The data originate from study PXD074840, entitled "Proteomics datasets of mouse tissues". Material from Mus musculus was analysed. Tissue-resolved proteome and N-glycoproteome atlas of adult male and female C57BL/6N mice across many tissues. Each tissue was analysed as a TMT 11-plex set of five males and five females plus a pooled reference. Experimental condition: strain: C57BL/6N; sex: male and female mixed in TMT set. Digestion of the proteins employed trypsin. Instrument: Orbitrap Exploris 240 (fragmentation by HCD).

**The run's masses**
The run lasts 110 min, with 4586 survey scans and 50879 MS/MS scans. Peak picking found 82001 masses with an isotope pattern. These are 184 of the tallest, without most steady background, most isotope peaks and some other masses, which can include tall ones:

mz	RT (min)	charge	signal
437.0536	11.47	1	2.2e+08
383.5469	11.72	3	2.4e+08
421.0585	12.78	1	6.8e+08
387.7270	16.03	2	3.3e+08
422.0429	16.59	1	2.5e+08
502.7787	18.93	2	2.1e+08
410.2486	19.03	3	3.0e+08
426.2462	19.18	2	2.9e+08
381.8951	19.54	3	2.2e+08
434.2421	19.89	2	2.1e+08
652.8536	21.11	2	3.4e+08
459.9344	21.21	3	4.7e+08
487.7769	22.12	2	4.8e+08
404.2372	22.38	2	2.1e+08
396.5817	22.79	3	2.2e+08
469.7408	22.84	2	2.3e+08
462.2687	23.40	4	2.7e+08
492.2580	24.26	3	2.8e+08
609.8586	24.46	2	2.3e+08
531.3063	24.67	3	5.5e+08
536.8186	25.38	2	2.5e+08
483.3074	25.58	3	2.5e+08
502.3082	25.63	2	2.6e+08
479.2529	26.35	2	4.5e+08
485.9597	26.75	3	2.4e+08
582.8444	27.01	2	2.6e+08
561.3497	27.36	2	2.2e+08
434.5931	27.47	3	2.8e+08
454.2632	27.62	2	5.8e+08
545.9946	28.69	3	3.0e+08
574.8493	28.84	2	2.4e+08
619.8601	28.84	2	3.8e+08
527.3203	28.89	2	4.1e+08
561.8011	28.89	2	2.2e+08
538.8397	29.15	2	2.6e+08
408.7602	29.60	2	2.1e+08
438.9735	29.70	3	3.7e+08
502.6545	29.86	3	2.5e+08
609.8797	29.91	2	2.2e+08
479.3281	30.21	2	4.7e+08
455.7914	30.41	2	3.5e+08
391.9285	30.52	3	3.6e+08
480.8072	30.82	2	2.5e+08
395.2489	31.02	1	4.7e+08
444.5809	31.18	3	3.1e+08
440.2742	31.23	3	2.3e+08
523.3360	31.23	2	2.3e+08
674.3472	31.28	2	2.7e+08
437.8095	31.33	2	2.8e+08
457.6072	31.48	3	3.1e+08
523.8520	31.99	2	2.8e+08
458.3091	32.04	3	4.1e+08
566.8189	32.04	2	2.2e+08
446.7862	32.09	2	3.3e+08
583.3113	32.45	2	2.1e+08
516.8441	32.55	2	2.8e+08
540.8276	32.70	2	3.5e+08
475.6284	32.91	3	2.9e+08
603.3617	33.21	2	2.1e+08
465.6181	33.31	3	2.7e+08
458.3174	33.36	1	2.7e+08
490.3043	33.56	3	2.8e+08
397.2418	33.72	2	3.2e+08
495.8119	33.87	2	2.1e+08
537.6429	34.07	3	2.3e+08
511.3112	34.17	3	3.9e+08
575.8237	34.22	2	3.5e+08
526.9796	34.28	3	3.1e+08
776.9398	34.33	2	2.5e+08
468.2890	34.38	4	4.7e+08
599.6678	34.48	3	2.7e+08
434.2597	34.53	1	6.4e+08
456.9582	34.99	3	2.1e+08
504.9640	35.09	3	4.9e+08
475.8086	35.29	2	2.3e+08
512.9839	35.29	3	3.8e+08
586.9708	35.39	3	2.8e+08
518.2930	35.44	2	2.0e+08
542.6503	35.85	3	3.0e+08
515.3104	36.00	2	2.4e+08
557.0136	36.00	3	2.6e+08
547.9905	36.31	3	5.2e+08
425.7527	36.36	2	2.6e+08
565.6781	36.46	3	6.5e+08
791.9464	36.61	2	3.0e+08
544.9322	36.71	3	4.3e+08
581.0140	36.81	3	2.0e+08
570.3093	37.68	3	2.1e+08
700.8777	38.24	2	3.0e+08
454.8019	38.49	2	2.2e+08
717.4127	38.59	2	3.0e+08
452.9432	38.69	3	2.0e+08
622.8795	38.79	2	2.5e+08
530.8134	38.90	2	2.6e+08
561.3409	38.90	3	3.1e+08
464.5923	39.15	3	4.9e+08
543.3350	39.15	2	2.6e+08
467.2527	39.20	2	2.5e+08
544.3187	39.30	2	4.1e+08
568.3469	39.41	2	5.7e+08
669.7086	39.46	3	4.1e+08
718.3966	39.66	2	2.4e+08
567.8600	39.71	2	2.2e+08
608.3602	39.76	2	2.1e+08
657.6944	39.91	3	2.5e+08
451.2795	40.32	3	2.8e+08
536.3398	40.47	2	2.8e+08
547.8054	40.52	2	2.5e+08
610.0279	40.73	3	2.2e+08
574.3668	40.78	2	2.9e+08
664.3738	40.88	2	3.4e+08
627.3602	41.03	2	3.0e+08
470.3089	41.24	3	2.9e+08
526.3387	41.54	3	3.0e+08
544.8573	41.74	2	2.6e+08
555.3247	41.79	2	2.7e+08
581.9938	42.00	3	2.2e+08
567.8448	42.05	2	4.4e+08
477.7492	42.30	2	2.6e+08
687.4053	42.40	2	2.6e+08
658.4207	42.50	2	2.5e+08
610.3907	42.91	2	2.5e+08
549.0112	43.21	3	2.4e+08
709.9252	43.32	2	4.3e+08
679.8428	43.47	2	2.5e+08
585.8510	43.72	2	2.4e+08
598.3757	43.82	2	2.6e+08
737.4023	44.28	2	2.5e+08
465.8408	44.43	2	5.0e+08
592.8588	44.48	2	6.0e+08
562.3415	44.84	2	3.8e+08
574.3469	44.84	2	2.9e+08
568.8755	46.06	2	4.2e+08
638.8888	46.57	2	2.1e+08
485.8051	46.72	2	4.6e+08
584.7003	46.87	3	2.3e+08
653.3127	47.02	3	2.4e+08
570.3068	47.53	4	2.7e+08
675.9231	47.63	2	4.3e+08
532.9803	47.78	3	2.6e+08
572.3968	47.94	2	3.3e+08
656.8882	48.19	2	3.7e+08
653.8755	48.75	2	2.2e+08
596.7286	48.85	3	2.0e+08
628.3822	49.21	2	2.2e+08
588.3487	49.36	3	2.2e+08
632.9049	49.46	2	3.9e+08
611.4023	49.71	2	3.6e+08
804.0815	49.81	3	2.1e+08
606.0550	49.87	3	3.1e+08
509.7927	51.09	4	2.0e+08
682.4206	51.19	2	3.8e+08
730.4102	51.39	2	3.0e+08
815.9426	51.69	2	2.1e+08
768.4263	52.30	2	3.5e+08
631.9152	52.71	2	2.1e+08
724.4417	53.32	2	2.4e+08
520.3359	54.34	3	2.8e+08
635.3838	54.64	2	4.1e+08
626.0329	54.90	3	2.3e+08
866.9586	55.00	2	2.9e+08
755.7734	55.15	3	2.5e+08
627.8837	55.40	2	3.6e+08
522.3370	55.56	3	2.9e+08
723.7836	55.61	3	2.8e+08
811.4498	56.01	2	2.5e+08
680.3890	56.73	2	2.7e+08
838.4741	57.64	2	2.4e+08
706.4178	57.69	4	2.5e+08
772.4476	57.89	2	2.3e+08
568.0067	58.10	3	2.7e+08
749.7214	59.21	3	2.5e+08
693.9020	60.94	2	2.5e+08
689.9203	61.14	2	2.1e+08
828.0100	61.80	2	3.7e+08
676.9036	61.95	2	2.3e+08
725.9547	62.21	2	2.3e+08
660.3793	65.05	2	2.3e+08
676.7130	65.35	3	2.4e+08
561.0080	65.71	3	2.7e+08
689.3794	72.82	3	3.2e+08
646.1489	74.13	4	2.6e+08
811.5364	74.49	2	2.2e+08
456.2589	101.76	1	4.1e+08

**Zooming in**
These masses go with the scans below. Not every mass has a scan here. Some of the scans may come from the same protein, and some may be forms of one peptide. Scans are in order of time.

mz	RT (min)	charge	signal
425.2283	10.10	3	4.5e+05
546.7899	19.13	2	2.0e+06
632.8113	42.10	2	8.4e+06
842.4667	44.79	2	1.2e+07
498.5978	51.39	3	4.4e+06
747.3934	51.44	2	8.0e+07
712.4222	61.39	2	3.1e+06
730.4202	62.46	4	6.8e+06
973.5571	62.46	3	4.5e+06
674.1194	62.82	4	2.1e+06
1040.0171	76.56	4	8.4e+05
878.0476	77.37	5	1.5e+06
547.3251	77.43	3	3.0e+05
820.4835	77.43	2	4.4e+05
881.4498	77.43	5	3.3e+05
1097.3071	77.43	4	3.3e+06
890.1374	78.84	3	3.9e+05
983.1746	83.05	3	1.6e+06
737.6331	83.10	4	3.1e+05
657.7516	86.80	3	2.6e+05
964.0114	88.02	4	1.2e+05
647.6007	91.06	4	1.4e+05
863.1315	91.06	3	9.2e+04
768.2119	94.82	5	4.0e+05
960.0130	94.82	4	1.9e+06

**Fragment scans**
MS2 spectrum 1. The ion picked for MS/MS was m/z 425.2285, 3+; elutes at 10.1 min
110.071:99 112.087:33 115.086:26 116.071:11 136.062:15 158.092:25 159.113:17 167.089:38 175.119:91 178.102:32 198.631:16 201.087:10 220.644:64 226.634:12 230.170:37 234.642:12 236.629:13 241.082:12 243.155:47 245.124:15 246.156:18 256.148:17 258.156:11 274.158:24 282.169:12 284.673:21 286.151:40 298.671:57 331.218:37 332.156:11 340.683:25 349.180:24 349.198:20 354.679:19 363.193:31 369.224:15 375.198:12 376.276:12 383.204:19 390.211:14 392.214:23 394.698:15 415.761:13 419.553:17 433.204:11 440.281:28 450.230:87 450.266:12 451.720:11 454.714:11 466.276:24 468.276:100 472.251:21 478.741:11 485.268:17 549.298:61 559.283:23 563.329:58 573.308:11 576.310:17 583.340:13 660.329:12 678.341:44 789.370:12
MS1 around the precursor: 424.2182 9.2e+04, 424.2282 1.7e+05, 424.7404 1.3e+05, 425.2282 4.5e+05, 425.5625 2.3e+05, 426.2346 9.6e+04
Annotated peaks:
- immonium H, 110.071
- immonium R-NH3, 112.087
- y1-NH3+, 158.092
- y1+, 175.119
- intact tag, 230.170
- b2++, 234.642
- y2-NH3+, 245.124
- b3++, 298.671
- b1+, 331.218
- y3-NH3+, 332.156
- y3+, 349.180
- b4-NH3++, 354.679
- b4++, 363.193
- y7-H2O++, 394.698
- precursor-NH3+++, 419.553
- y4-NH3+, 433.204
- a2+, 440.281
- y4+, 450.230
- b2-H2O+, 450.266
- b2+, 468.276
- y5+, 549.298
- y6-H2O+, 660.329
- y6+, 678.341
- y7-NH3+, 789.370
Rank 1: (+229.16)-THQEVTSSR (0.99)
From: WASH complex subunit 5 (Washc5, Q8C2E7)

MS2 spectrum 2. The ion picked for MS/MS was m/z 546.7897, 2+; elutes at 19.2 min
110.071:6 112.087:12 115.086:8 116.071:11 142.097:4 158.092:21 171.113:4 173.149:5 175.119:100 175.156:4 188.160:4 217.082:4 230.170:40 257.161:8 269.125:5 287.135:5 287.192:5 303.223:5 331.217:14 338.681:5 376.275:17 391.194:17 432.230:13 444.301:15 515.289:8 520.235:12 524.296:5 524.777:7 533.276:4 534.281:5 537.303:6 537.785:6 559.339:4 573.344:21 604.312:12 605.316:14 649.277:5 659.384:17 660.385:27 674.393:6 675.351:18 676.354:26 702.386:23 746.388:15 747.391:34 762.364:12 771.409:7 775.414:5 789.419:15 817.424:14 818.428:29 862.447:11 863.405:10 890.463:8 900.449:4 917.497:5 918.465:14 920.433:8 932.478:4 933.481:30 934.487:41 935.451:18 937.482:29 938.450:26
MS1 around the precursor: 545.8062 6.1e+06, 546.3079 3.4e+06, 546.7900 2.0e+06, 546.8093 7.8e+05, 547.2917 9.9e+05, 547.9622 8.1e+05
Annotated peaks:
- immonium R-NH3, 112.087
- y1-NH3+, 158.092
- y1+, 175.119
- intact tag, 230.170
- y2-NH3+, 287.135
- a1+, 303.223
- b1+, 331.217
- y3+, 391.194
- b2+, 444.301
- y4+, 520.235
- precursor-H2O++, 537.785
- b3+, 573.344
- y5+, 649.277
- a4+, 674.393
- b4+, 702.386
- y6+, 762.364
- b5-H2O+, 771.409
- b5+, 789.419
- a6+, 890.463
- b6-H2O+, 900.449
- b6+, 918.465
Rank 1: (+229.16)-TIEESER (0.99)
From: Phospholipid-transporting ATPase 11C (Atp11c, Q9QZW0)
Probably co-isolated: (+229.16)-SDTAAAAVR (2+, m/z 545.81): b2+ 432.230, b3+ 533.276, b4+ 604.312, y7+ 659.384, b5+ 675.351, b6+ 746.388, b7+ 817.424

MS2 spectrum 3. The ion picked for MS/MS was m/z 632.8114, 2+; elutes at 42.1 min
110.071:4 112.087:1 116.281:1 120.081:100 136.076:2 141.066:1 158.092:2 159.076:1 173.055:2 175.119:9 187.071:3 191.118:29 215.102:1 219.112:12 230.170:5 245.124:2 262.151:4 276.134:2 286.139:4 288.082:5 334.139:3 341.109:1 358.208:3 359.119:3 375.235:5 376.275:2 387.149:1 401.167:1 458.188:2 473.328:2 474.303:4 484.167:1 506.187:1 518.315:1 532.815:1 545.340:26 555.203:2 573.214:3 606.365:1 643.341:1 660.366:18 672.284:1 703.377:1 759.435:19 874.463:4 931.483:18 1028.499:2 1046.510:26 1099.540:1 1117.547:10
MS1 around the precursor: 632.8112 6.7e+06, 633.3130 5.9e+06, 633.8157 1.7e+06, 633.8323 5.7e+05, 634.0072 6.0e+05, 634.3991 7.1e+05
Annotated peaks:
- immonium R-NH3, 112.087
- immonium F, 120.081
- y1-NH3+, 158.092
- internal AD-CO, 159.076
- internal DG, 173.055
- y1+, 175.119
- internal AD, 187.071
- a2+, 191.118
- internal DV, 215.102
- b2+, 219.112
- y2-NH3+, 245.124
- y2+, 262.151
- internal VDA, 286.139
- internal DGD, 288.082
- b3+, 334.139
- y3-NH3+, 358.208
- internal ADGD, 359.119
- y3+, 375.235
- internal DGDV, 387.149
- internal DVDA, 401.167
- y4+, 474.303
- b5+, 506.187
- y5+, 545.340
- y6-NH3+, 643.341
- y6+, 660.366
- y7+, 759.435
- y8+, 874.463
- y9+, 931.483
- y10-H2O+, 1028.499
- y10+, 1046.510
- y11-H2O+, 1099.540
- y11+, 1117.547
Rank 1: FADGDVDAVLSR (0.99)
From: Cytosolic 10-formyltetrahydrofolate dehydrogenase (Aldh1l1, Q8R0Y6)

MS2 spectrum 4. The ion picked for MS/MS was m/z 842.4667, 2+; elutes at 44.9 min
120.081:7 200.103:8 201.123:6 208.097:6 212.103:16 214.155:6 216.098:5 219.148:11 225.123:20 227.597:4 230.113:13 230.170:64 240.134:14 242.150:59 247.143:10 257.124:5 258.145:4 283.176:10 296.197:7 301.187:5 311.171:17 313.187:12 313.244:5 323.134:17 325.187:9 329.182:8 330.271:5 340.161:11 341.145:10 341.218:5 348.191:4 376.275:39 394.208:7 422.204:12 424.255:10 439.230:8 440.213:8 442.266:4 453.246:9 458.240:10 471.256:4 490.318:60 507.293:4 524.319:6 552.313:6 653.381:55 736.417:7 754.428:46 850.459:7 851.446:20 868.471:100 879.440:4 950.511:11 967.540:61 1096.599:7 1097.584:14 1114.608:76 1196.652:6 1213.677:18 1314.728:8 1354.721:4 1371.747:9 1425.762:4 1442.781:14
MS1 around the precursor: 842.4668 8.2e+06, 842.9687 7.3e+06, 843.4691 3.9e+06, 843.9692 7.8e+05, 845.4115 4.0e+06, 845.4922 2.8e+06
Annotated peaks:
- immonium F, 120.081
- internal QA, 200.103
- internal TV, 201.123
- internal AGT-H2O, 212.103
- a2+, 214.155
- internal NT, 216.098
- internal VF-CO, 219.148
- b2-NH3+, 225.123
- internal AGT, 230.113
- intact tag, 230.170
- internal GTV-H2O, 240.134
- b2+, 242.150
- internal VF, 247.143
- internal QAG, 257.124
- internal GTV, 258.145
- b3+, 313.187
- internal AGTV, 329.182
- internal TVF, 348.191
- y1+, 376.275
- b5-H2O+, 453.246
- b5+, 471.256
- y2+, 490.318
- b6-H2O+, 552.313
- y3+, 653.381
- y4-H2O+, 736.417
- y4+, 754.428
- y5-H2O+, 850.459
- y5-NH3+, 851.446
- y5+, 868.471
- y6-NH3+, 950.511
- y6+, 967.540
- y7-H2O+, 1096.599
- y7-NH3+, 1097.584
- y7+, 1114.608
- y8-NH3+, 1196.652
- y8+, 1213.677
- y9+, 1314.728
- y10-NH3+, 1354.721
- y10+, 1371.747
- y11-NH3+, 1425.762
- y11+, 1442.781
Rank 1: LQAGTVFVNTYNK(+229.16) (0.99)
From: Cytosolic 10-formyltetrahydrofolate dehydrogenase (Aldh1l1, Q8R0Y6)

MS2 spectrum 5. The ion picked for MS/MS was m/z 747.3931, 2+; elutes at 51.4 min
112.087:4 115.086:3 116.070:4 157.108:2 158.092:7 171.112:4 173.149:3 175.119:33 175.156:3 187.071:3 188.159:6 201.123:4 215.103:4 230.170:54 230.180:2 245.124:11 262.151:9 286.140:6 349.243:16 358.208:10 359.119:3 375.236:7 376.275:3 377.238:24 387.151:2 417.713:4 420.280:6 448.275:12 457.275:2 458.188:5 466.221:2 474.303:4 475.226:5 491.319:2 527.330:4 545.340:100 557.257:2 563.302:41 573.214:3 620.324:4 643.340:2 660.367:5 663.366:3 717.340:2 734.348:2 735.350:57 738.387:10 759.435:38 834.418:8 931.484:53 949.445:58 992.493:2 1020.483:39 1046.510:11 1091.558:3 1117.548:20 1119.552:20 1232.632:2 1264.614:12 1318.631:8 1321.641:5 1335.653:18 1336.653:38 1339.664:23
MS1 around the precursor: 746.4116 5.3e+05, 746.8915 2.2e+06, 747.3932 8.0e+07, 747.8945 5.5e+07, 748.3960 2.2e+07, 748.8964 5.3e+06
Against scan 3, the neutral mass is about 229.16 Da heavier. The peaks in common include that scan's y3+, y4+, y5+, y6+, y7+, y9+, y10+ and y11+. Shifted by that mass: that scan's b2+ to 448.275, b3+ to 563.302, b5+ to 735.350.
Annotated peaks:
- immonium R-NH3, 112.087
- y1-H2O+, 157.108
- y1-NH3+, 158.092
- internal AV, 171.112
- y1+, 175.119
- internal AD, 187.071
- internal LS, 201.123
- internal DV, 215.103
- intact tag, 230.170
- y2-NH3+, 245.124
- y2+, 262.151
- internal VDA, 286.140
- a1+, 349.243
- y3-NH3+, 358.208
- internal ADGD, 359.119
- y3+, 375.236
- b1+, 377.238
- internal DGDV, 387.151
- a2+, 420.280
- b2+, 448.275
- y4-NH3+, 457.275
- y4+, 474.303
- y5-H2O+, 527.330
- y5+, 545.340
- b3+, 563.302
- b4+, 620.324
- y6-NH3+, 643.340
- y6+, 660.367
- b5-H2O+, 717.340
- b5+, 735.350
- precursor-H2O++, 738.387
- y7+, 759.435
- b6+, 834.418
- y9+, 931.484
- b7+, 949.445
- a8+, 992.493
- b8+, 1020.483
- y10+, 1046.510
- a9+, 1091.558
- y11+, 1117.548
- b9+, 1119.552
- b10+, 1232.632
Rank 1: (+229.16)-FADGDVDAVLSR (0.99)
From: Cytosolic 10-formyltetrahydrofolate dehydrogenase (Aldh1l1, Q8R0Y6)

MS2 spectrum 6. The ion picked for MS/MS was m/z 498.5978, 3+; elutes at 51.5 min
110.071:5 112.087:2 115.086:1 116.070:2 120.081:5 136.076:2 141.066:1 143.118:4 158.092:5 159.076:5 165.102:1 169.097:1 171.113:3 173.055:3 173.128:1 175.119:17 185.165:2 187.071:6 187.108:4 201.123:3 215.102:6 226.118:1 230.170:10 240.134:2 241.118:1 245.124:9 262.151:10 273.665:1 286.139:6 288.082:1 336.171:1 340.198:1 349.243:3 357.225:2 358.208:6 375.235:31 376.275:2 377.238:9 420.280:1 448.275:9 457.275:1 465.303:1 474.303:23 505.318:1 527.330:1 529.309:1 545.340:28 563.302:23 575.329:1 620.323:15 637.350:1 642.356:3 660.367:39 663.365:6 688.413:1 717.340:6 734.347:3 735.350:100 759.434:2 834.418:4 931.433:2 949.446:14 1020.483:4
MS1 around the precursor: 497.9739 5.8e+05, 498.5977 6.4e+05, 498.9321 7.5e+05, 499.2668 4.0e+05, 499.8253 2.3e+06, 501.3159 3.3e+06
The same neutral mass as scan 5, in a different charge state and at about the same time. Recurring here: scan 5's b8+, y1+, y2+, y3+, y4+, y5+, y6+ and y7+.
Annotated peaks:
- immonium R-NH3, 112.087
- immonium F, 120.081
- internal AV-CO, 143.118
- y1-NH3+, 158.092
- internal AD-CO, 159.076
- internal AV, 171.113
- internal DG, 173.055
- internal LS-CO, 173.128
- y1+, 175.119
- internal AD, 187.071
- internal DV-CO, 187.108
- internal LS, 201.123
- internal DV, 215.102
- intact tag, 230.170
- y2-NH3+, 245.124
- y2+, 262.151
- internal VDA, 286.139
- internal DGD, 288.082
- a1+, 349.243
- y3-H2O+, 357.225
- y3-NH3+, 358.208
- y3+, 375.235
- b1+, 377.238
- a2+, 420.280
- b2+, 448.275
- y4-NH3+, 457.275
- y4+, 474.303
- y5-H2O+, 527.330
- y5+, 545.340
- b3+, 563.302
- b4+, 620.323
- y6-H2O+, 642.356
- y6+, 660.367
- b5-H2O+, 717.340
- b5+, 735.350
- y7+, 759.434
- b6+, 834.418
- b7-H2O+, 931.433
- b7+, 949.446
- b8+, 1020.483
Rank 1: (+229.16)-FADGDVDAVLSR (0.99)
From: Cytosolic 10-formyltetrahydrofolate dehydrogenase (Aldh1l1, Q8R0Y6)

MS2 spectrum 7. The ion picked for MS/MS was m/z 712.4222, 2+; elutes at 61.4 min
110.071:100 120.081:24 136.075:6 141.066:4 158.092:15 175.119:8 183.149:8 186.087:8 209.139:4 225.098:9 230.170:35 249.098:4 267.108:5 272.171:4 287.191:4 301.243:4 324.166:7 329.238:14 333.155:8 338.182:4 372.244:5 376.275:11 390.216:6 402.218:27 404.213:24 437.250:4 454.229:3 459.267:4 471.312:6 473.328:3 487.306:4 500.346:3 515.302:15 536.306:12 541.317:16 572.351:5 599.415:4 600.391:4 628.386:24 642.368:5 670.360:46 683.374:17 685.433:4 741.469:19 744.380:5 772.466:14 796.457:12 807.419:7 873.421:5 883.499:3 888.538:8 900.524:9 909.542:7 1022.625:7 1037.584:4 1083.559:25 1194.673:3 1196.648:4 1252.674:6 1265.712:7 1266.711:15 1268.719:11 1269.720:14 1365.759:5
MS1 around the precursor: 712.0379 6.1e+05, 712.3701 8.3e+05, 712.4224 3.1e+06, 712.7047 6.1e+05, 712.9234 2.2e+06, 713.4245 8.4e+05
Annotated peaks:
- immonium F, 120.081
- intact tag, 230.170
- b1+, 287.191
- y1+, 376.275
- y4-NH3++, 390.216
- b2+, 402.218
- a3+, 487.306
- b3+, 515.302
- y2+, 536.306
- a4+, 600.391
- b4+, 628.386
- y3+, 683.374
- b5+, 741.469
- y4+, 796.457
- b6+, 888.538
- y5+, 909.542
- y6+, 1022.625
Rank 1: (+229.16)-GDILLFC(+57.02)K(+229.16) (0.99)
From: Phospholipid-transporting ATPase 11C (Atp11c, Q9QZW0)

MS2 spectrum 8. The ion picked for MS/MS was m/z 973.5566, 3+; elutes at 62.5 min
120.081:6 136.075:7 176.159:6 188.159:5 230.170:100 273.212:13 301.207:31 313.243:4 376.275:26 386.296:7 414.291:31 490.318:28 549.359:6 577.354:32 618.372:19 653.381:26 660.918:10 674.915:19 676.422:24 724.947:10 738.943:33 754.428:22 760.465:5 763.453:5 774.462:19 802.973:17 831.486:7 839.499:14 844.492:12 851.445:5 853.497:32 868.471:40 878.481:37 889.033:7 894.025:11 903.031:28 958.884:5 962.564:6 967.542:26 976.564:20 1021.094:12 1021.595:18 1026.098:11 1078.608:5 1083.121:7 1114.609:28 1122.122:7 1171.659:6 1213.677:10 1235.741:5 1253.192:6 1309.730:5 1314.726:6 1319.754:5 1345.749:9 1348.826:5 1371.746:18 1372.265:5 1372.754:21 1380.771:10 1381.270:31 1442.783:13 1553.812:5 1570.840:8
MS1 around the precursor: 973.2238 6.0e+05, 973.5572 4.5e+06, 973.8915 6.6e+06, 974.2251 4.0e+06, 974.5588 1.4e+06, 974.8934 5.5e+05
Against scan 4, this peptide measures about 1234.73 Da heavier. The peaks in common include scan 4's y4+, y5+, y6+, y7+, y8+, y9+, y10+ and y11+.
Annotated peaks:
- immonium F, 120.081
- immonium Y, 136.075
- intact tag, 230.170
- a1+, 273.212
- b1+, 301.207
- y1+, 376.275
- a2+, 386.296
- b2+, 414.291
- y2+, 490.318
- a3+, 549.359
- b3+, 577.354
- b7++, 618.372
- y3+, 653.381
- b8++, 674.915
- b4+, 676.422
- b9++, 738.943
- y4+, 754.428
- b5+, 763.453
- b10++, 774.462
- b11++, 802.973
- b12-H2O++, 844.492
- y5-NH3+, 851.445
- b12++, 853.497
- y5+, 868.471
- b6+, 878.481
- b13-H2O++, 894.025
- b13++, 903.031
- y6+, 967.542
- b14++, 976.564
- y14++, 1021.094
- y14++ 13C, 1021.595
- b15++, 1026.098
- y15++, 1078.608
- b16++, 1083.121
- y7+, 1114.609
- y16++, 1122.122
- y17++, 1171.659
- y8+, 1213.677
- b7+, 1235.741
- y18++, 1253.192
- y19++, 1309.730
- y9+, 1314.726
- b8+, 1348.826
- y10+, 1371.746
- y10+ 13C, 1372.754
- y11+, 1442.783
- y12-NH3+, 1553.812
- y12+, 1570.840
Rank 1: (+229.16)-ALYVSDK(+229.16)LQAGTVFVNTYNK(+229.16) (0.99)
From: Cytosolic 10-formyltetrahydrofolate dehydrogenase (Aldh1l1, Q8R0Y6)

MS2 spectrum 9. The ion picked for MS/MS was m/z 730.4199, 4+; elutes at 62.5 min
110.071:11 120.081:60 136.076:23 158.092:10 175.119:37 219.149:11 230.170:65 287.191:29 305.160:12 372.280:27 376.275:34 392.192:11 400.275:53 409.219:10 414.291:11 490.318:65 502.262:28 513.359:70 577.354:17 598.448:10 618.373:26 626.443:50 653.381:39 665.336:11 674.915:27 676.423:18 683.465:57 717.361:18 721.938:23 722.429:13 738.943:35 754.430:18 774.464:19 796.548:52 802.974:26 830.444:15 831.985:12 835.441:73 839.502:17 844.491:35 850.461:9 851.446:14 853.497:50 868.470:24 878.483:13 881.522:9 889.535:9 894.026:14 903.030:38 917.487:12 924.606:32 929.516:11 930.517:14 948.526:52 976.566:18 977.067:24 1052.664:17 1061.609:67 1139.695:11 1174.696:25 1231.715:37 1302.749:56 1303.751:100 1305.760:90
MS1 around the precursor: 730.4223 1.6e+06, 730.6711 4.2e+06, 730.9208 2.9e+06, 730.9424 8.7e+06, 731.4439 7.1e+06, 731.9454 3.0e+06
The same neutral mass as scan 8, at another charge and at about the same time. Recurring here: that scan's b12++, b13++, b14++, y1+, y2+, y3+, y4+ and y5+.
Annotated peaks:
- immonium F, 120.081
- immonium Y, 136.076
- intact tag, 230.170
- y1+, 376.275
- b2+, 414.291
- y2+, 490.318
- b3+, 577.354
- b7++, 618.373
- y3+, 653.381
- b8++, 674.915
- b4+, 676.423
- b9++, 738.943
- y4+, 754.430
- b10++, 774.464
- b11++, 802.974
- b12-H2O++, 844.491
- y5-H2O+, 850.461
- y5-NH3+, 851.446
- b12++, 853.497
- y5+, 868.470
- b6+, 878.483
- b13-H2O++, 894.026
- b13++, 903.030
- b14++, 976.566
- b14++ 13C, 977.067
Rank 1: (+229.16)-ALYVSDK(+229.16)LQAGTVFVNTYNK(+229.16) (0.99)
From: Cytosolic 10-formyltetrahydrofolate dehydrogenase (Aldh1l1, Q8R0Y6)

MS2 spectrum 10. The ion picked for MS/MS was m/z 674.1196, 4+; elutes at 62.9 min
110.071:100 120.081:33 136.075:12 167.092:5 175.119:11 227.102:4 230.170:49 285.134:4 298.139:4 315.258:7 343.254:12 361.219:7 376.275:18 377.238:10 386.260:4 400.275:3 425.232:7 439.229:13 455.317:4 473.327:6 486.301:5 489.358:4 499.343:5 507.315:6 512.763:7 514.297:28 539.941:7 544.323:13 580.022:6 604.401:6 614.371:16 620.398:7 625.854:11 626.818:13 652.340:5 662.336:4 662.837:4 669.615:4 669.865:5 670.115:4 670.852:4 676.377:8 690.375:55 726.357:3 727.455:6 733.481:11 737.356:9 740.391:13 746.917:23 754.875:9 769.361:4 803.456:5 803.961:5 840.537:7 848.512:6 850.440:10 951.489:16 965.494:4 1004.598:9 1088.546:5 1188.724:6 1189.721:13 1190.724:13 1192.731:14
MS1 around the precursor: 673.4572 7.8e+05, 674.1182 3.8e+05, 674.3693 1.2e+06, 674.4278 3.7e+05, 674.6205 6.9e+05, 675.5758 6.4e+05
Annotated peaks:
- immonium H, 110.071
- immonium F, 120.081
- immonium Y, 136.075
- y1+, 175.119
- intact tag, 230.170
- y3+, 361.219
- b5++, 544.323
- b6++, 625.854
- precursor-H2O++++, 669.615
- precursor-NH3++++, 669.865
- precursor-NH3++++ 13C, 670.115
- b7++, 690.375
- y6+, 737.356
- b8++, 746.917
- b9++, 803.456
- b9++ 13C, 803.961
- y7+, 850.440
- y8+, 951.489
- y9+, 1088.546
Rank 1: (+229.16)-K(+229.16)EIEEYELLHTLNFDSVR (0.99)
From: Phospholipid-transporting ATPase 11C (Atp11c, Q9QZW0)

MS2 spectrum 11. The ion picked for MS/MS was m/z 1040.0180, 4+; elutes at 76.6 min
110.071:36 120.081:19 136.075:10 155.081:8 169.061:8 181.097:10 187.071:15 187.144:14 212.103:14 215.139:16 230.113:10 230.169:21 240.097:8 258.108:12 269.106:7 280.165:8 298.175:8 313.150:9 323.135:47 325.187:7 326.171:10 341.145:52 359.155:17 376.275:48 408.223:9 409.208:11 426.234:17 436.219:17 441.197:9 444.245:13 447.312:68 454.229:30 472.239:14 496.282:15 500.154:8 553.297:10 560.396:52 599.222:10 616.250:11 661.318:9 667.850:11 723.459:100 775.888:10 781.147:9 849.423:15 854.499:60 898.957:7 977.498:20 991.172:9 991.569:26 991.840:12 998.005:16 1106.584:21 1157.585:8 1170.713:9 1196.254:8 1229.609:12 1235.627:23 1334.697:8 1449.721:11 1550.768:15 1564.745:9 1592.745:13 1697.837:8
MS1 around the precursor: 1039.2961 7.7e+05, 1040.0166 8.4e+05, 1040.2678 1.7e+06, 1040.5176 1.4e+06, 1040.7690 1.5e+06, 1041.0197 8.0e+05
Annotated peaks:
- immonium H, 110.071
- immonium F, 120.081
- immonium Y, 136.075
- internal PG, 155.081
- b2-H2O+, 169.061
- b2+, 187.071
- internal TL-CO, 187.144
- internal TL, 215.139
- a3+, 230.113
- intact tag, 230.169
- b3-H2O+, 240.097
- b3+, 258.108
- internal HM, 269.106
- internal PTV-H2O, 280.165
- internal PTV, 298.175
- internal QVP, 325.187
- b4-H2O+, 341.145
- b4+, 359.155
- y1+, 376.275
- internal QPTV, 426.234
- a5+, 444.245
- y2+, 447.312
- b5-H2O+, 454.229
- b5+, 472.239
- y6++, 496.282
- b6-H2O+, 553.297
- y3+, 560.396
- internal PTVFTD, 661.318
- y9++, 667.850
- y4+, 723.459
- y11++, 775.888
- y12++, 849.423
- y5+, 854.499
- y13++, 898.957
- y23+++, 991.172
- y15++, 998.005
- y7+, 1106.584
- y29+++, 1196.254
- y8+, 1235.627
- y9+, 1334.697
- y10+, 1449.721
- y11+, 1550.768
- y12+, 1697.837
Rank 1: EGATLVC(+57.02)GGNQVPRPGFFFQPTVFTDVEDHMYIAK(+229.16) (0.99)
From: Cytosolic 10-formyltetrahydrofolate dehydrogenase (Aldh1l1, Q8R0Y6)

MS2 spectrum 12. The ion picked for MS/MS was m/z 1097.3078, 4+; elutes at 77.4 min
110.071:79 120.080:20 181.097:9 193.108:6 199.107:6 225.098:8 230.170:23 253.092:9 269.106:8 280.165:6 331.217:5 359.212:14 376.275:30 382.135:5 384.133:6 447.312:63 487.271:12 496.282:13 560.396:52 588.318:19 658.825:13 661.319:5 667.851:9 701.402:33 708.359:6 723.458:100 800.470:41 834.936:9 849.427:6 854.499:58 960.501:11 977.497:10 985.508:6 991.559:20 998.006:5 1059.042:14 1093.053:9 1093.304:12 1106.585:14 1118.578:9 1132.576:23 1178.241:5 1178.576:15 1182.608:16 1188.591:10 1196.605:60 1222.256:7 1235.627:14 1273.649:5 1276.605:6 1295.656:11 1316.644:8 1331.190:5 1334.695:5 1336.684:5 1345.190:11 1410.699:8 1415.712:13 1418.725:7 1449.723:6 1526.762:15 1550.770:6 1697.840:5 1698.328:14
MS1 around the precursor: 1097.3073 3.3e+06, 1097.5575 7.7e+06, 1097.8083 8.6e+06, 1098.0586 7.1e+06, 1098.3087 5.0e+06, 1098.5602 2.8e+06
Compared with scan 11, the neutral mass is about 229.16 Da heavier. Shared peaks include scan 11's y8+, y9+, y9++, y10+, y11+, y12+, y12++ and y15++. Moved by the same mass: scan 11's b3+ to 487.271, b4+ to 588.318, b5+ to 701.402.
Annotated peaks:
- immonium H, 110.071
- immonium F, 120.080
- internal PT-H2O, 181.097
- internal PT, 199.107
- internal DH-CO, 225.098
- intact tag, 230.170
- internal DH, 253.092
- internal HM, 269.106
- a1+, 331.217
- b1+, 359.212
- y1+, 376.275
- internal EDH, 382.135
- internal DHM, 384.133
- y2+, 447.312
- b3+, 487.271
- y6++, 496.282
- y3+, 560.396
- b4+, 588.318
- internal PTVFTD, 661.319
- y9++, 667.851
- b5+, 701.402
- y16+++, 708.359
- y4+, 723.458
- b6+, 800.470
- b14++, 834.936
- y12++, 849.427
- y5+, 854.499
- b7+, 960.501
- b17++, 985.508
- y6+, 991.559
- y15++, 998.006
- b18++, 1059.042
- precursor-NH3++++, 1093.053
- precursor-NH3++++ 13C, 1093.304
- y7+, 1106.585
- b19++, 1132.576
- b30+++, 1178.241
- b30+++ 13C, 1178.576
- b10+, 1188.591
- b20++, 1196.605
- y8+, 1235.627
- b22++, 1295.656
- b11+, 1316.644
- y9+, 1334.695
- b23-NH3++, 1336.684
- b23++, 1345.190
- b12+, 1415.712
- b24++, 1418.725
- y10+, 1449.723
- b26++, 1526.762
- y11+, 1550.770
- y12+, 1697.840
- b29++, 1698.328
Rank 1: (+229.16)-EGATLVC(+57.02)GGNQVPRPGFFFQPTVFTDVEDHMYIAK(+229.16) (0.99)
From: Cytosolic 10-formyltetrahydrofolate dehydrogenase (Aldh1l1, Q8R0Y6)

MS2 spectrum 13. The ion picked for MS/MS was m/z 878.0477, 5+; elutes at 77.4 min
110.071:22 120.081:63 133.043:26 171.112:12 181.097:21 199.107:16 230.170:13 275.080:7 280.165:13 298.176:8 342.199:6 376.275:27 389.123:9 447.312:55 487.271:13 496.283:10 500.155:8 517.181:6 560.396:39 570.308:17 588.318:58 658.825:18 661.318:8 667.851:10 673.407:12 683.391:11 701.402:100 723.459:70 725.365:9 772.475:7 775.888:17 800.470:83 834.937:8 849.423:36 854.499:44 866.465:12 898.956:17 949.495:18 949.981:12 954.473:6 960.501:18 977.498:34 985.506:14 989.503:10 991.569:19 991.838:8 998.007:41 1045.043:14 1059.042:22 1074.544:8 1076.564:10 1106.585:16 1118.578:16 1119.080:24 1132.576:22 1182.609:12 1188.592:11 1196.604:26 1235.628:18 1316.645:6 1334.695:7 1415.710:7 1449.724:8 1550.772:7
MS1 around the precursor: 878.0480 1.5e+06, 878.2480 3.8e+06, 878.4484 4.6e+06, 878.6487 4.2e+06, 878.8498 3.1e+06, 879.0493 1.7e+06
The same neutral mass as scan 12, in a different charge state and at about the same time. Shared peaks include that scan's y7+, y8+, y9+, y9++, y10+, y11+, y12++ and y15++.
Annotated peaks:
- immonium H, 110.071
- immonium F, 120.081
- immonium C(cam), 133.043
- internal PT-CO, 171.112
- internal PT-H2O, 181.097
- internal PT, 199.107
- intact tag, 230.170
- internal C(+57.02)GG, 275.080
- internal PTV-H2O, 280.165
- internal PTV, 298.176
- y1+, 376.275
- internal C(+57.02)GGN, 389.123
- y2+, 447.312
- b3+, 487.271
- y6++, 496.283
- y3+, 560.396
- b4-H2O+, 570.308
- b4+, 588.318
- internal PTVFTD, 661.318
- y9++, 667.851
- a5+, 673.407
- b5-H2O+, 683.391
- b5+, 701.402
- y4+, 723.459
- y10++, 725.365
- a6+, 772.475
- y11++, 775.888
- b6+, 800.470
- b14++, 834.937
- y12++, 849.423
- y5+, 854.499
- y13++, 898.956
- b7+, 960.501
- b17++, 985.506
- y15++, 998.007
- b18++, 1059.042
- b9+, 1074.544
- y7+, 1106.585
- b19++, 1132.576
- b10+, 1188.592
- b20++, 1196.604
- y8+, 1235.628
- b11+, 1316.645
- y9+, 1334.695
- b12+, 1415.710
- y10+, 1449.724
- y11+, 1550.772
Rank 1: (+229.16)-EGATLVC(+57.02)GGNQVPRPGFFFQPTVFTDVEDHMYIAK(+229.16) (0.99)
From: Cytosolic 10-formyltetrahydrofolate dehydrogenase (Aldh1l1, Q8R0Y6)

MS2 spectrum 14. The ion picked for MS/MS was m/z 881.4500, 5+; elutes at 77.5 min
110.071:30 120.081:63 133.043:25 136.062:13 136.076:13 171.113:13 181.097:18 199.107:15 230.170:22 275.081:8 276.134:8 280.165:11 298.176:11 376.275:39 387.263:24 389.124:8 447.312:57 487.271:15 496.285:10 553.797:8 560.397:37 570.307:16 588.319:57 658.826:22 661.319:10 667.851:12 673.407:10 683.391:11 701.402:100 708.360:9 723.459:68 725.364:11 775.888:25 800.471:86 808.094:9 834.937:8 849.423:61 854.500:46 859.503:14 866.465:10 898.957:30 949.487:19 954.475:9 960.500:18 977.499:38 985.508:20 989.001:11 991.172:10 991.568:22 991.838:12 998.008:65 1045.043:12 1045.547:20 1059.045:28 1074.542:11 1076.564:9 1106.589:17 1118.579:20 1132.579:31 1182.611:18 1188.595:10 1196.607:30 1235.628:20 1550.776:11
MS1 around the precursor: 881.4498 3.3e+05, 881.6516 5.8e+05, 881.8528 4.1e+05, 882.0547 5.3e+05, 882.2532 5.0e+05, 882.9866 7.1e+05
Annotated peaks:
- immonium H, 110.071
- immonium F, 120.081
- immonium C(cam), 133.043
- immonium Y, 136.076
- intact tag, 230.170
- internal C(+57.02)GG, 275.081
- internal FQ, 276.134
- y1+, 376.275
- internal C(+57.02)GGN, 389.124
- y2+, 447.312
- b3+, 487.271
- y6++, 496.285
- y7++, 553.797
- y3+, 560.397
- b4-H2O+, 570.307
- b4+, 588.319
- y9++, 667.851
- a5+, 673.407
- b5-H2O+, 683.391
- b5+, 701.402
- y4+, 723.459
- y10++, 725.364
- y11++, 775.888
- b6+, 800.471
- b14++, 834.937
- y12++, 849.423
- y5+, 854.500
- y13++, 898.957
- y14++, 949.487
- b7+, 960.500
- b17++, 985.508
- y6+, 991.568
- b18++, 1059.045
- b9+, 1074.542
- y7+, 1106.589
- b19++, 1132.579
- b10+, 1188.595
- b20++, 1196.607
- y8+, 1235.628
- y11+, 1550.776
Rank 1: (+229.16)-EGATLVC(+57.02)GGNQVPRPGFFFQP(+15.99)TVFTDVEDHMYIAK(+229.16) via the M+1 peak (0.98)
From: Cytosolic 10-formyltetrahydrofolate dehydrogenase (Aldh1l1, Q8R0Y6)

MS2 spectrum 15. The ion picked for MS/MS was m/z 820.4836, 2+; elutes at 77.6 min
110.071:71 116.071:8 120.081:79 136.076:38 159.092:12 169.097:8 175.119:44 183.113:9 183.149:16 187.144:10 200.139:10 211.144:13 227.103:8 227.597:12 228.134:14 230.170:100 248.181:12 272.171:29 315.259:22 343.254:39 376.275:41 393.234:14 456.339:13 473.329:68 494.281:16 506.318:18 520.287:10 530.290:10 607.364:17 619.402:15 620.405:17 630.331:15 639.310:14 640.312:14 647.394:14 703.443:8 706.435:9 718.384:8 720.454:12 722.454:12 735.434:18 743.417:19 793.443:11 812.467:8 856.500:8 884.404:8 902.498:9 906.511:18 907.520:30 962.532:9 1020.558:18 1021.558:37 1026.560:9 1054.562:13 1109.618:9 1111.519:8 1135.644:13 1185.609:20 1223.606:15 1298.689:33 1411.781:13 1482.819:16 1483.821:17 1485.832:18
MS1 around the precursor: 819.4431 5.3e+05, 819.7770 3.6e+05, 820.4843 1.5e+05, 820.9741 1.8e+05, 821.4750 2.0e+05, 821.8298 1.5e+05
Annotated peaks:
- immonium F, 120.081
- immonium Y, 136.076
- immonium W, 159.092
- intact tag, 230.170
- y1+, 376.275
- b1+, 393.234
- y2+, 473.329
- b2+, 494.281
- b3+, 607.364
- b4+, 793.443
- a6+, 1026.560
- b6+, 1054.562
Rank 1: (+229.16)-YTLWNFLPK(+229.16) (0.99)
From: Phospholipid-transporting ATPase 11C (Atp11c, Q9QZW0)

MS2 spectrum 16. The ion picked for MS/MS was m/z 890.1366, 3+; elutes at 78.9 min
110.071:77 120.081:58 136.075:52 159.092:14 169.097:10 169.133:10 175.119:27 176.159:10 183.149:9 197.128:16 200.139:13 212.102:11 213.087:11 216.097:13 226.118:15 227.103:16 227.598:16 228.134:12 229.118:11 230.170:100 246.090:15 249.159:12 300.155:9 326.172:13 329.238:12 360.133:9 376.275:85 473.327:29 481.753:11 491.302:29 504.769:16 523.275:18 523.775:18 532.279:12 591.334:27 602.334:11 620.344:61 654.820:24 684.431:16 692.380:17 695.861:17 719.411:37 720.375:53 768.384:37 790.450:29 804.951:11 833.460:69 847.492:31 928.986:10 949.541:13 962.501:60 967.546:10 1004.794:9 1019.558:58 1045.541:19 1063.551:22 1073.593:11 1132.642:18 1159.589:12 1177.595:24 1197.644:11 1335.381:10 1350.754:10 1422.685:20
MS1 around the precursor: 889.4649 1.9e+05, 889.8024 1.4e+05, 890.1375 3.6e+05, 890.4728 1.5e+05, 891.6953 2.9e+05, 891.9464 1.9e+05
Annotated peaks:
- immonium F, 120.081
- internal NL-CO, 200.139
- internal TN, 216.097
- internal NL, 228.134
- internal VE, 229.118
- intact tag, 230.170
- internal NM, 246.090
- internal AVE, 300.155
- b1+, 329.238
- internal NMN, 360.133
- y1+, 376.275
- y2+, 491.302
- b3+, 591.334
- y3-H2O+, 602.334
- y3+, 620.344
- a4+, 692.380
- y4+, 719.411
- b4+, 720.375
- y5+, 790.450
- b5+, 833.460
- b6+, 962.501
- y8+, 1019.558
- b7-H2O+, 1045.541
- b7+, 1063.551
- y9+, 1132.642
- b8-H2O+, 1159.589
- b8+, 1177.595
- b10+, 1422.685
Rank 1: (+229.16)-VFDEIETNMNLIGATAVEDK(+229.16) via the M+1 peak (0.99)
From: Phospholipid-transporting ATPase 11C (Atp11c, Q9QZW0)

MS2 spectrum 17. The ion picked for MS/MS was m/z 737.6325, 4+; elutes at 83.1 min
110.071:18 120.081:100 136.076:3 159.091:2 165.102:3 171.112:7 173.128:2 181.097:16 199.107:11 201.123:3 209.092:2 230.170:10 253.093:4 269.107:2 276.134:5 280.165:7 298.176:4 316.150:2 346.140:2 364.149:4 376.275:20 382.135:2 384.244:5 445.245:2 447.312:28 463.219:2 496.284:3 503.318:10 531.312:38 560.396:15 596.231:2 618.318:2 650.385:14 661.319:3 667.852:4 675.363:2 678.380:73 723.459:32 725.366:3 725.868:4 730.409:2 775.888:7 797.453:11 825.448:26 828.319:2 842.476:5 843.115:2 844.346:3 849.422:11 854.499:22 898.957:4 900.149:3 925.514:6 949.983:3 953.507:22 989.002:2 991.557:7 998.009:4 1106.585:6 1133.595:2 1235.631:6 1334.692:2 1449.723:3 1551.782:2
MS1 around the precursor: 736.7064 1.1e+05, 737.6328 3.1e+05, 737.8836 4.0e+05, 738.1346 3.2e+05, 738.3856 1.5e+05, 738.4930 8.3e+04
Against scan 11, the neutral mass is about 1209.54 Da lighter. Recurring here: that scan's y8+, y9+, y9++, y10+, y11++, y12++, y13++ and y15++.
Annotated peaks:
- immonium H, 110.071
- immonium F, 120.081
- immonium Y, 136.076
- internal PT-CO, 171.112
- internal TV-CO, 173.128
- internal PT-H2O, 181.097
- internal PT, 199.107
- internal TV, 201.123
- intact tag, 230.170
- internal DH, 253.093
- internal HM, 269.107
- internal FQ, 276.134
- internal PTV-H2O, 280.165
- internal PTV, 298.176
- internal TDV, 316.150
- internal FTD-H2O, 346.140
- internal FTD, 364.149
- y1+, 376.275
- internal EDH, 382.135
- b2+, 384.244
- internal PTVF, 445.245
- y2+, 447.312
- internal VFTD, 463.219
- y6++, 496.284
- a3+, 503.318
- b3+, 531.312
- y3+, 560.396
- y8++, 618.318
- a4+, 650.385
- internal PTVFTD, 661.319
- y9++, 667.852
- b4+, 678.380
- y4+, 723.459
- y10++, 725.366
- y10++ 13C, 725.868
- y11++, 775.888
- a5+, 797.453
- b5+, 825.448
- y12++, 849.422
- y5+, 854.499
- y13++, 898.957
- a6+, 925.514
- b6+, 953.507
- y15-H2O++, 989.002
- y6+, 991.557
- y15++, 998.009
- y7+, 1106.585
- b8-H2O+, 1133.595
- y8+, 1235.631
- y9+, 1334.692
- y10+, 1449.723
Rank 1: (+229.16)-PGFFFQPTVFTDVEDHMYIAK(+229.16) (0.99)
From: Cytosolic 10-formyltetrahydrofolate dehydrogenase (Aldh1l1, Q8R0Y6)

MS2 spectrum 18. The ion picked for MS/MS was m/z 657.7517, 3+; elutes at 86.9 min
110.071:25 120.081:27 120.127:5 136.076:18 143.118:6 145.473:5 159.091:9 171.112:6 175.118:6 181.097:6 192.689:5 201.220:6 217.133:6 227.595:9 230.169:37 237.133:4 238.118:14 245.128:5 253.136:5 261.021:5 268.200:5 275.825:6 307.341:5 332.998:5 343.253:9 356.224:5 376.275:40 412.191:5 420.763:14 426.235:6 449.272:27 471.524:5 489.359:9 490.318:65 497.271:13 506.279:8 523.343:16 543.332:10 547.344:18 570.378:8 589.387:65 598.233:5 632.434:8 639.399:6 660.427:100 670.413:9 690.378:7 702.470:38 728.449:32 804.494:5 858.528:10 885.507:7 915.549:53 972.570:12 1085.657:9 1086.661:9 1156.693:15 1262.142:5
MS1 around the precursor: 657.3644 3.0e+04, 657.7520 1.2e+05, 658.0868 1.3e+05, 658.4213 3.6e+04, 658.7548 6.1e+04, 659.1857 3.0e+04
Annotated peaks:
- immonium F, 120.081
- internal GL-CO, 143.118
- internal GL, 171.112
- intact tag, 230.169
- b1+, 343.253
- y1+, 376.275
- internal PTGLG, 426.235
- b2+, 490.318
- internal PTGLGA, 497.271
- b3+, 547.344
- y3+, 589.387
- a4+, 632.434
- b4+, 660.427
- y4+, 702.470
- b6+, 858.528
- b7+, 915.549
- b9+, 1085.657
- b9+ 13C, 1086.661
- b10+, 1156.693
Rank 1: (+229.16)-IFGLPTGLGALLVNK(+229.16) (0.99)
From: Molybdenum cofactor sulfurase (Mocos, Q14CH1)

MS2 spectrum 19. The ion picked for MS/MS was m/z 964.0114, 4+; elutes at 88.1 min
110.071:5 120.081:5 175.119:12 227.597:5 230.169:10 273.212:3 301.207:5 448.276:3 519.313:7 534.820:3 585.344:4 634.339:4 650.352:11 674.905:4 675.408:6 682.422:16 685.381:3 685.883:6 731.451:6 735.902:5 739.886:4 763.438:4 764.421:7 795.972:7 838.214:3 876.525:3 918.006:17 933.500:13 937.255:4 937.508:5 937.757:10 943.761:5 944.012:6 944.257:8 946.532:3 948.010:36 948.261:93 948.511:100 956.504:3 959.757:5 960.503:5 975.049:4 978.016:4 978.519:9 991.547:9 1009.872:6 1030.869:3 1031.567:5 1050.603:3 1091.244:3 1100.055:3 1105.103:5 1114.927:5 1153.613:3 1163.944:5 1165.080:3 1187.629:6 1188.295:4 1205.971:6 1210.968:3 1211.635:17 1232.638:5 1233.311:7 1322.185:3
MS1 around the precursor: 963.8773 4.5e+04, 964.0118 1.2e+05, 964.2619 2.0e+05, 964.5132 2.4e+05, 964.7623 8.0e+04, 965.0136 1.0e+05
Annotated peaks:
- immonium F, 120.081
- y1+, 175.119
- intact tag, 230.169
- a1+, 273.212
- b1+, 301.207
- b2+, 448.276
- b3+, 519.313
- b4+, 650.352
- b8++, 674.905
- b8++ 13C, 675.408
- y6+, 682.422
- y13++, 685.381
- b9++, 731.451
- y14++, 735.902
- b5+, 763.438
- b10++, 795.972
- b6+, 876.525
- b12++, 918.006
- precursor-CH4SO++++, 948.010
- precursor-CH4SO++++ 13C, 948.261
- precursor-CH4SO++++ 13C2, 948.511
- precursor-NH3++++, 959.757
- b7+, 991.547
- y26+++, 1030.869
- b14++, 1031.567
- y10-NH3+, 1050.603
Rank 1: (+229.16)-AFAMIIDK(+229.16)LEEDINSSM(+15.99)TNSTAASRPPVTLR (0.99)
From: Poly(rC)-binding protein 1 (Pcbp1, P60335)

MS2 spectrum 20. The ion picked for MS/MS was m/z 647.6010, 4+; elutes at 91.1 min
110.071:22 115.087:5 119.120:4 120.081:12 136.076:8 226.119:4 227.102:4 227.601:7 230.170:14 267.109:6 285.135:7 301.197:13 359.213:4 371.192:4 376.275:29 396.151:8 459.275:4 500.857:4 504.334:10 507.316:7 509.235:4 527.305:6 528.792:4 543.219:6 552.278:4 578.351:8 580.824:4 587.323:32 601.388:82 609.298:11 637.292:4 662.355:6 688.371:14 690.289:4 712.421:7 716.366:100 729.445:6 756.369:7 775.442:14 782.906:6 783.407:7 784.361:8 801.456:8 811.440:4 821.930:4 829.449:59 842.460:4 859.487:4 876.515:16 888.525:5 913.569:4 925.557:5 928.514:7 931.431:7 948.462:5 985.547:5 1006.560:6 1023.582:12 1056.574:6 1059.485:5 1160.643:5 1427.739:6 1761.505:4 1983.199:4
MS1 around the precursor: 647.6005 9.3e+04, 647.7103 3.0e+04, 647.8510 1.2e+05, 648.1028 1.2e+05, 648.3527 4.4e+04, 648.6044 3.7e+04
Annotated peaks:
- immonium H, 110.071
- immonium F, 120.081
- internal QP, 226.119
- intact tag, 230.170
- internal EH, 267.109
- internal HF, 285.135
- y3++, 301.197
- b1+, 359.213
- internal GAIE, 371.192
- y1+, 376.275
- internal EEH, 396.151
- y2+, 504.334
- internal IEEH, 509.235
- internal EEHF, 543.219
- y7++, 580.824
- b3+, 587.323
- y3+, 601.388
- a4+, 688.371
- y4-NH3+, 712.421
- b4+, 716.366
- y4+, 729.445
- b12++, 782.906
- b12++ 13C, 783.407
- a5+, 801.456
- b5-H2O+, 811.440
- y12-NH3++, 821.930
- b5+, 829.449
- y5-NH3+, 859.487
- y5+, 876.515
- b6+, 928.514
- b7+, 985.547
- y6-NH3+, 1006.560
- y6+, 1023.582
- b8+, 1056.574
- y7+, 1160.643
- b11+, 1427.739
Rank 1: (+229.16)-ELDELVGAIEEHFFQPQK(+229.16) (0.99)
From: Phosphopentomutase (Pgm2, Q7TSV4)

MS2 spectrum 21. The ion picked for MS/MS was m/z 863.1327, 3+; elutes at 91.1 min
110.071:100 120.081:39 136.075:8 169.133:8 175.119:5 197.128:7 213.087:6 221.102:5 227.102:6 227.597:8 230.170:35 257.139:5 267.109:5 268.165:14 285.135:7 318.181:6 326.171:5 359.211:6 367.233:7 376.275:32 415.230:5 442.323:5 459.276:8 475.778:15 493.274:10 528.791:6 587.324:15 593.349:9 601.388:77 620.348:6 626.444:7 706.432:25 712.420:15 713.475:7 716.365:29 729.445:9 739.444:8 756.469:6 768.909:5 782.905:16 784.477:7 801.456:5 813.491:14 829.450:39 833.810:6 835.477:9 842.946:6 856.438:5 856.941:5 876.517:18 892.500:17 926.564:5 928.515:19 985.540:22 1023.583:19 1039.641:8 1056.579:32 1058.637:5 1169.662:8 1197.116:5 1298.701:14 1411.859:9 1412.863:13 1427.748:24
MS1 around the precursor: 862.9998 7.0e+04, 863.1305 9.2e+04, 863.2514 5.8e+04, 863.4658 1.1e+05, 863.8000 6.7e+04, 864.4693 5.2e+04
The same neutral mass as scan 20, in a different charge state and at about the same time. Recurring here: scan 20's b8+, b11+, b12++, y1+, y3+, y4+, y5+ and y6+.
Annotated peaks:
- immonium H, 110.071
- immonium F, 120.081
- intact tag, 230.170
- internal HF-CO, 257.139
- internal EH, 267.109
- internal HF, 285.135
- b1+, 359.211
- y1+, 376.275
- b3+, 587.324
- y3+, 601.388
- y4-NH3+, 712.420
- b4+, 716.365
- y4+, 729.445
- b12++, 782.905
- a5+, 801.456
- b5+, 829.450
- b13++, 856.438
- b13++ 13C, 856.941
- y5+, 876.517
- b6+, 928.515
- b7+, 985.540
- y6+, 1023.583
- b8+, 1056.579
- b9+, 1169.662
- b10+, 1298.701
- b11+, 1427.748
Rank 1: (+229.16)-ELDELVGAIEEHFFQPQK(+229.16) (0.99)
From: Phosphopentomutase (Pgm2, Q7TSV4)
Probably co-isolated: (+229.16)-YVTLEGFSQPVAVFLGVPFAK(+229.16)PPLGSLR (4+, m/z 862.75): y1+ 175.119, b3+ 593.349, b4+ 706.432, y7+ 739.444, b5+ 835.477, b6+ 892.500, y11+ 1411.859

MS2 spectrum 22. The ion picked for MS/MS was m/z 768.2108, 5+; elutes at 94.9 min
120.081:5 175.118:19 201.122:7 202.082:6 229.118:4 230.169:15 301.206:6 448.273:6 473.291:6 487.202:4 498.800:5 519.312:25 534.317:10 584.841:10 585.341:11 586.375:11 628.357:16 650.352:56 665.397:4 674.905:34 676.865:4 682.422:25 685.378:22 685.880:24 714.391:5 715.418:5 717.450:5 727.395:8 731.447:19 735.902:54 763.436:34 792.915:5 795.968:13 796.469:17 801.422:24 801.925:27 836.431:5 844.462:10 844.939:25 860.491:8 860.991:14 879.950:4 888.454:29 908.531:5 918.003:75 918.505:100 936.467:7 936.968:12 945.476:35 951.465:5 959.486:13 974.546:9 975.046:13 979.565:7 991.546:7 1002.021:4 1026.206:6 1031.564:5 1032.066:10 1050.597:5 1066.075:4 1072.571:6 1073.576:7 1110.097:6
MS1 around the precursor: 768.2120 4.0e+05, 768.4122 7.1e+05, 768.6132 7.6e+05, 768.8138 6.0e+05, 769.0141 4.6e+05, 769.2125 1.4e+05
Against scan 19, this peptide measures about 16.00 Da lighter. Shared peaks include scan 19's b9++, b10++, b12++, b14++, y1+, y6+, y13++ and y14++.
Annotated peaks:
- immonium F, 120.081
- y1+, 175.118
- internal VT, 201.122
- internal NS, 202.082
- internal ID, 229.118
- intact tag, 230.169
- b1+, 301.206
- b2+, 448.273
- internal DK(+229.16), 473.291
- internal LEED, 487.202
- y9++, 498.800
- b3+, 519.312
- y10++, 534.317
- y11++, 584.841
- y11++ 13C, 585.341
- internal IDK(+229.16), 586.375
- y12++, 628.357
- b4+, 650.352
- y6-NH3+, 665.397
- b8++, 674.905
- y13-NH3++, 676.865
- y6+, 682.422
- y13++, 685.378
- y13++ 13C, 685.880
- internal DK(+229.16)LE, 715.418
- y14-NH3++, 727.395
- b9++, 731.447
- y14++, 735.902
- b5+, 763.436
- y15-NH3++, 792.915
- b10++, 795.968
- b10++ 13C, 796.469
- y15++, 801.422
- y15++ 13C, 801.925
- y16-NH3++, 836.431
- y16++, 844.939
- b11++, 860.491
- b11++ 13C, 860.991
- y17++, 888.454
- y8-NH3+, 908.531
- b12++, 918.003
- b12++ 13C, 918.505
- y18-H2O++, 936.467
- y18-NH3++, 936.968
- y18++, 945.476
- b13++, 974.546
- b13++ 13C, 975.046
- y9-NH3+, 979.565
- b7+, 991.546
- y19++, 1002.021
- b14++, 1031.564
- b14++ 13C, 1032.066
- y10-NH3+, 1050.597
- b15-H2O++, 1066.075
Rank 1: (+229.16)-AFAMIIDK(+229.16)LEEDINSSMTNSTAASRPPVTLR (0.99)
From: Poly(rC)-binding protein 1 (Pcbp1, P60335)

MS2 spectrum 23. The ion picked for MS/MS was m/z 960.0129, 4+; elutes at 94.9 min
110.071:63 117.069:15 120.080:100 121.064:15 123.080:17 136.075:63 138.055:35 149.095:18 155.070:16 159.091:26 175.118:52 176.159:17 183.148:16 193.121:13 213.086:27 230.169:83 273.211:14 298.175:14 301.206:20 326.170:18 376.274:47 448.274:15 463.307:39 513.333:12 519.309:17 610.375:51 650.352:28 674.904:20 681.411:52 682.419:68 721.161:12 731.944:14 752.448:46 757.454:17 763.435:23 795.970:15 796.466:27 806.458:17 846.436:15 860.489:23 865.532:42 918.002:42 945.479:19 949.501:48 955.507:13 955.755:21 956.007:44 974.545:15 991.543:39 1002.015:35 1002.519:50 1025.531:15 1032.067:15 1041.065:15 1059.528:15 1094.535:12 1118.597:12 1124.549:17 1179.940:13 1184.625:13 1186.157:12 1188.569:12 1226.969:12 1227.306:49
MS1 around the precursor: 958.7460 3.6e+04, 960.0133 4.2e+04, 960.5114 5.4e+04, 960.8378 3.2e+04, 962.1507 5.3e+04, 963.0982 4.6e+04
The same neutral mass as scan 22, in a different charge state and at about the same time. The peaks in common include scan 22's b10++, b11++, b12++, b13++, y1+, y6+, y18++ and y19++.
Annotated peaks:
- immonium F, 120.080
- y1+, 175.118
- intact tag, 230.169
- a1+, 273.211
- internal PVT, 298.175
- b1+, 301.206
- b2+, 448.274
- b3+, 519.309
- b4+, 650.352
- b8++, 674.904
- y6+, 682.419
- b5+, 763.435
- b10++, 795.970
- b10++ 13C, 796.466
- b11++, 860.489
- b12++, 918.002
- y18++, 945.479
- y24+++, 949.501
- precursor-H2O++++, 955.507
- precursor-NH3++++, 955.755
- precursor-NH3++++ 13C, 956.007
- b13++, 974.545
- b7+, 991.543
- y19++, 1002.015
- y19++ 13C, 1002.519
- y26+++, 1025.531
- y20++, 1059.528
- b16++, 1118.597
- y22++, 1188.569
Rank 1: (+229.16)-AFAMIIDK(+229.16)LEEDINSSMTNSTAASRPPVTLR (0.99)
From: Poly(rC)-binding protein 1 (Pcbp1, P60335)

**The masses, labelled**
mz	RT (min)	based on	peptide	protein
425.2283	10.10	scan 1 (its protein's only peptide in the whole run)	(+229.16)-THQEVTSSR	Washc5 (rests on one peptide)
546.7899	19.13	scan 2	(+229.16)-TIEESER	Atp11c
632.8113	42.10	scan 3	FADGDVDAVLSR	Aldh1l1
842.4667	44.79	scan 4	LQAGTVFVNTYNK(+229.16)	Aldh1l1
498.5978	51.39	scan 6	(+229.16)-FADGDVDAVLSR	Aldh1l1
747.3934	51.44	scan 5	(+229.16)-FADGDVDAVLSR	Aldh1l1
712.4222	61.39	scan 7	(+229.16)-GDILLFC(+57.02)K(+229.16)	Atp11c
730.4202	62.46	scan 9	(+229.16)-ALYVSDK(+229.16)LQAGTVFVNTYNK(+229.16)	Aldh1l1
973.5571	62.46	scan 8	(+229.16)-ALYVSDK(+229.16)LQAGTVFVNTYNK(+229.16)	Aldh1l1
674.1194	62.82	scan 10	(+229.16)-K(+229.16)EIEEYELLHTLNFDSVR	Atp11c
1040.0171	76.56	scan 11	EGATLVC(+57.02)GGNQVPRPGFFFQPTVFTDVEDHMYIAK(+229.16)	Aldh1l1
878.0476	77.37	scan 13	(+229.16)-EGATLVC(+57.02)GGNQVPRPGFFFQPTVFTDVEDHMYIAK(+229.16)	Aldh1l1
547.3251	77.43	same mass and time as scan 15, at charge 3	(+229.16)-YTLWNFLPK(+229.16)	Atp11c
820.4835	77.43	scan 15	(+229.16)-YTLWNFLPK(+229.16)	Atp11c
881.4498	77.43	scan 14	(+229.16)-EGATLVC(+57.02)GGNQVPRPGFFFQP(+15.99)TVFTDVEDHMYIAK(+229.16) via the M+1 peak	Aldh1l1
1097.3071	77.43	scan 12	(+229.16)-EGATLVC(+57.02)GGNQVPRPGFFFQPTVFTDVEDHMYIAK(+229.16)	Aldh1l1
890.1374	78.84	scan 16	(+229.16)-VFDEIETNMNLIGATAVEDK(+229.16) via the M+1 peak	Atp11c
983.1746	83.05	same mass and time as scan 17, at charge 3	(+229.16)-PGFFFQPTVFTDVEDHMYIAK(+229.16)	Aldh1l1
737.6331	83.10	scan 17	(+229.16)-PGFFFQPTVFTDVEDHMYIAK(+229.16)	Aldh1l1
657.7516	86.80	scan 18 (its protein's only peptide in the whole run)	(+229.16)-IFGLPTGLGALLVNK(+229.16)	Mocos (rests on one peptide)
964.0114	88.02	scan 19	(+229.16)-AFAMIIDK(+229.16)LEEDINSSM(+15.99)TNSTAASRPPVTLR	Pcbp1
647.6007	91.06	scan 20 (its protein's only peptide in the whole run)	(+229.16)-ELDELVGAIEEHFFQPQK(+229.16)	Pgm2 (rests on one peptide)
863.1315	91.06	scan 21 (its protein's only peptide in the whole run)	(+229.16)-ELDELVGAIEEHFFQPQK(+229.16)	Pgm2 (rests on one peptide)
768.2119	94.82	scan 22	(+229.16)-AFAMIIDK(+229.16)LEEDINSSMTNSTAASRPPVTLR	Pcbp1
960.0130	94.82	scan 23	(+229.16)-AFAMIIDK(+229.16)LEEDINSSMTNSTAASRPPVTLR	Pcbp1

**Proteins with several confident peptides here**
- Scans 2, 7, 10, 15 and 16: 5 peptides of Phospholipid-transporting ATPase 11C (Atp11c, Q9QZW0). These scans cover residues 50-58, 527-544, 556-563, 632-651 and 704-710 of its 1129 residues.
- Scans 3, 4, 5, 6, 8, 9, 11, 12, 13, 14 and 17: 5 peptides of Cytosolic 10-formyltetrahydrofolate dehydrogenase (Aldh1l1, Q8R0Y6). These scans cover residues 768-802, 815-826 and 846-865 of its 902 residues.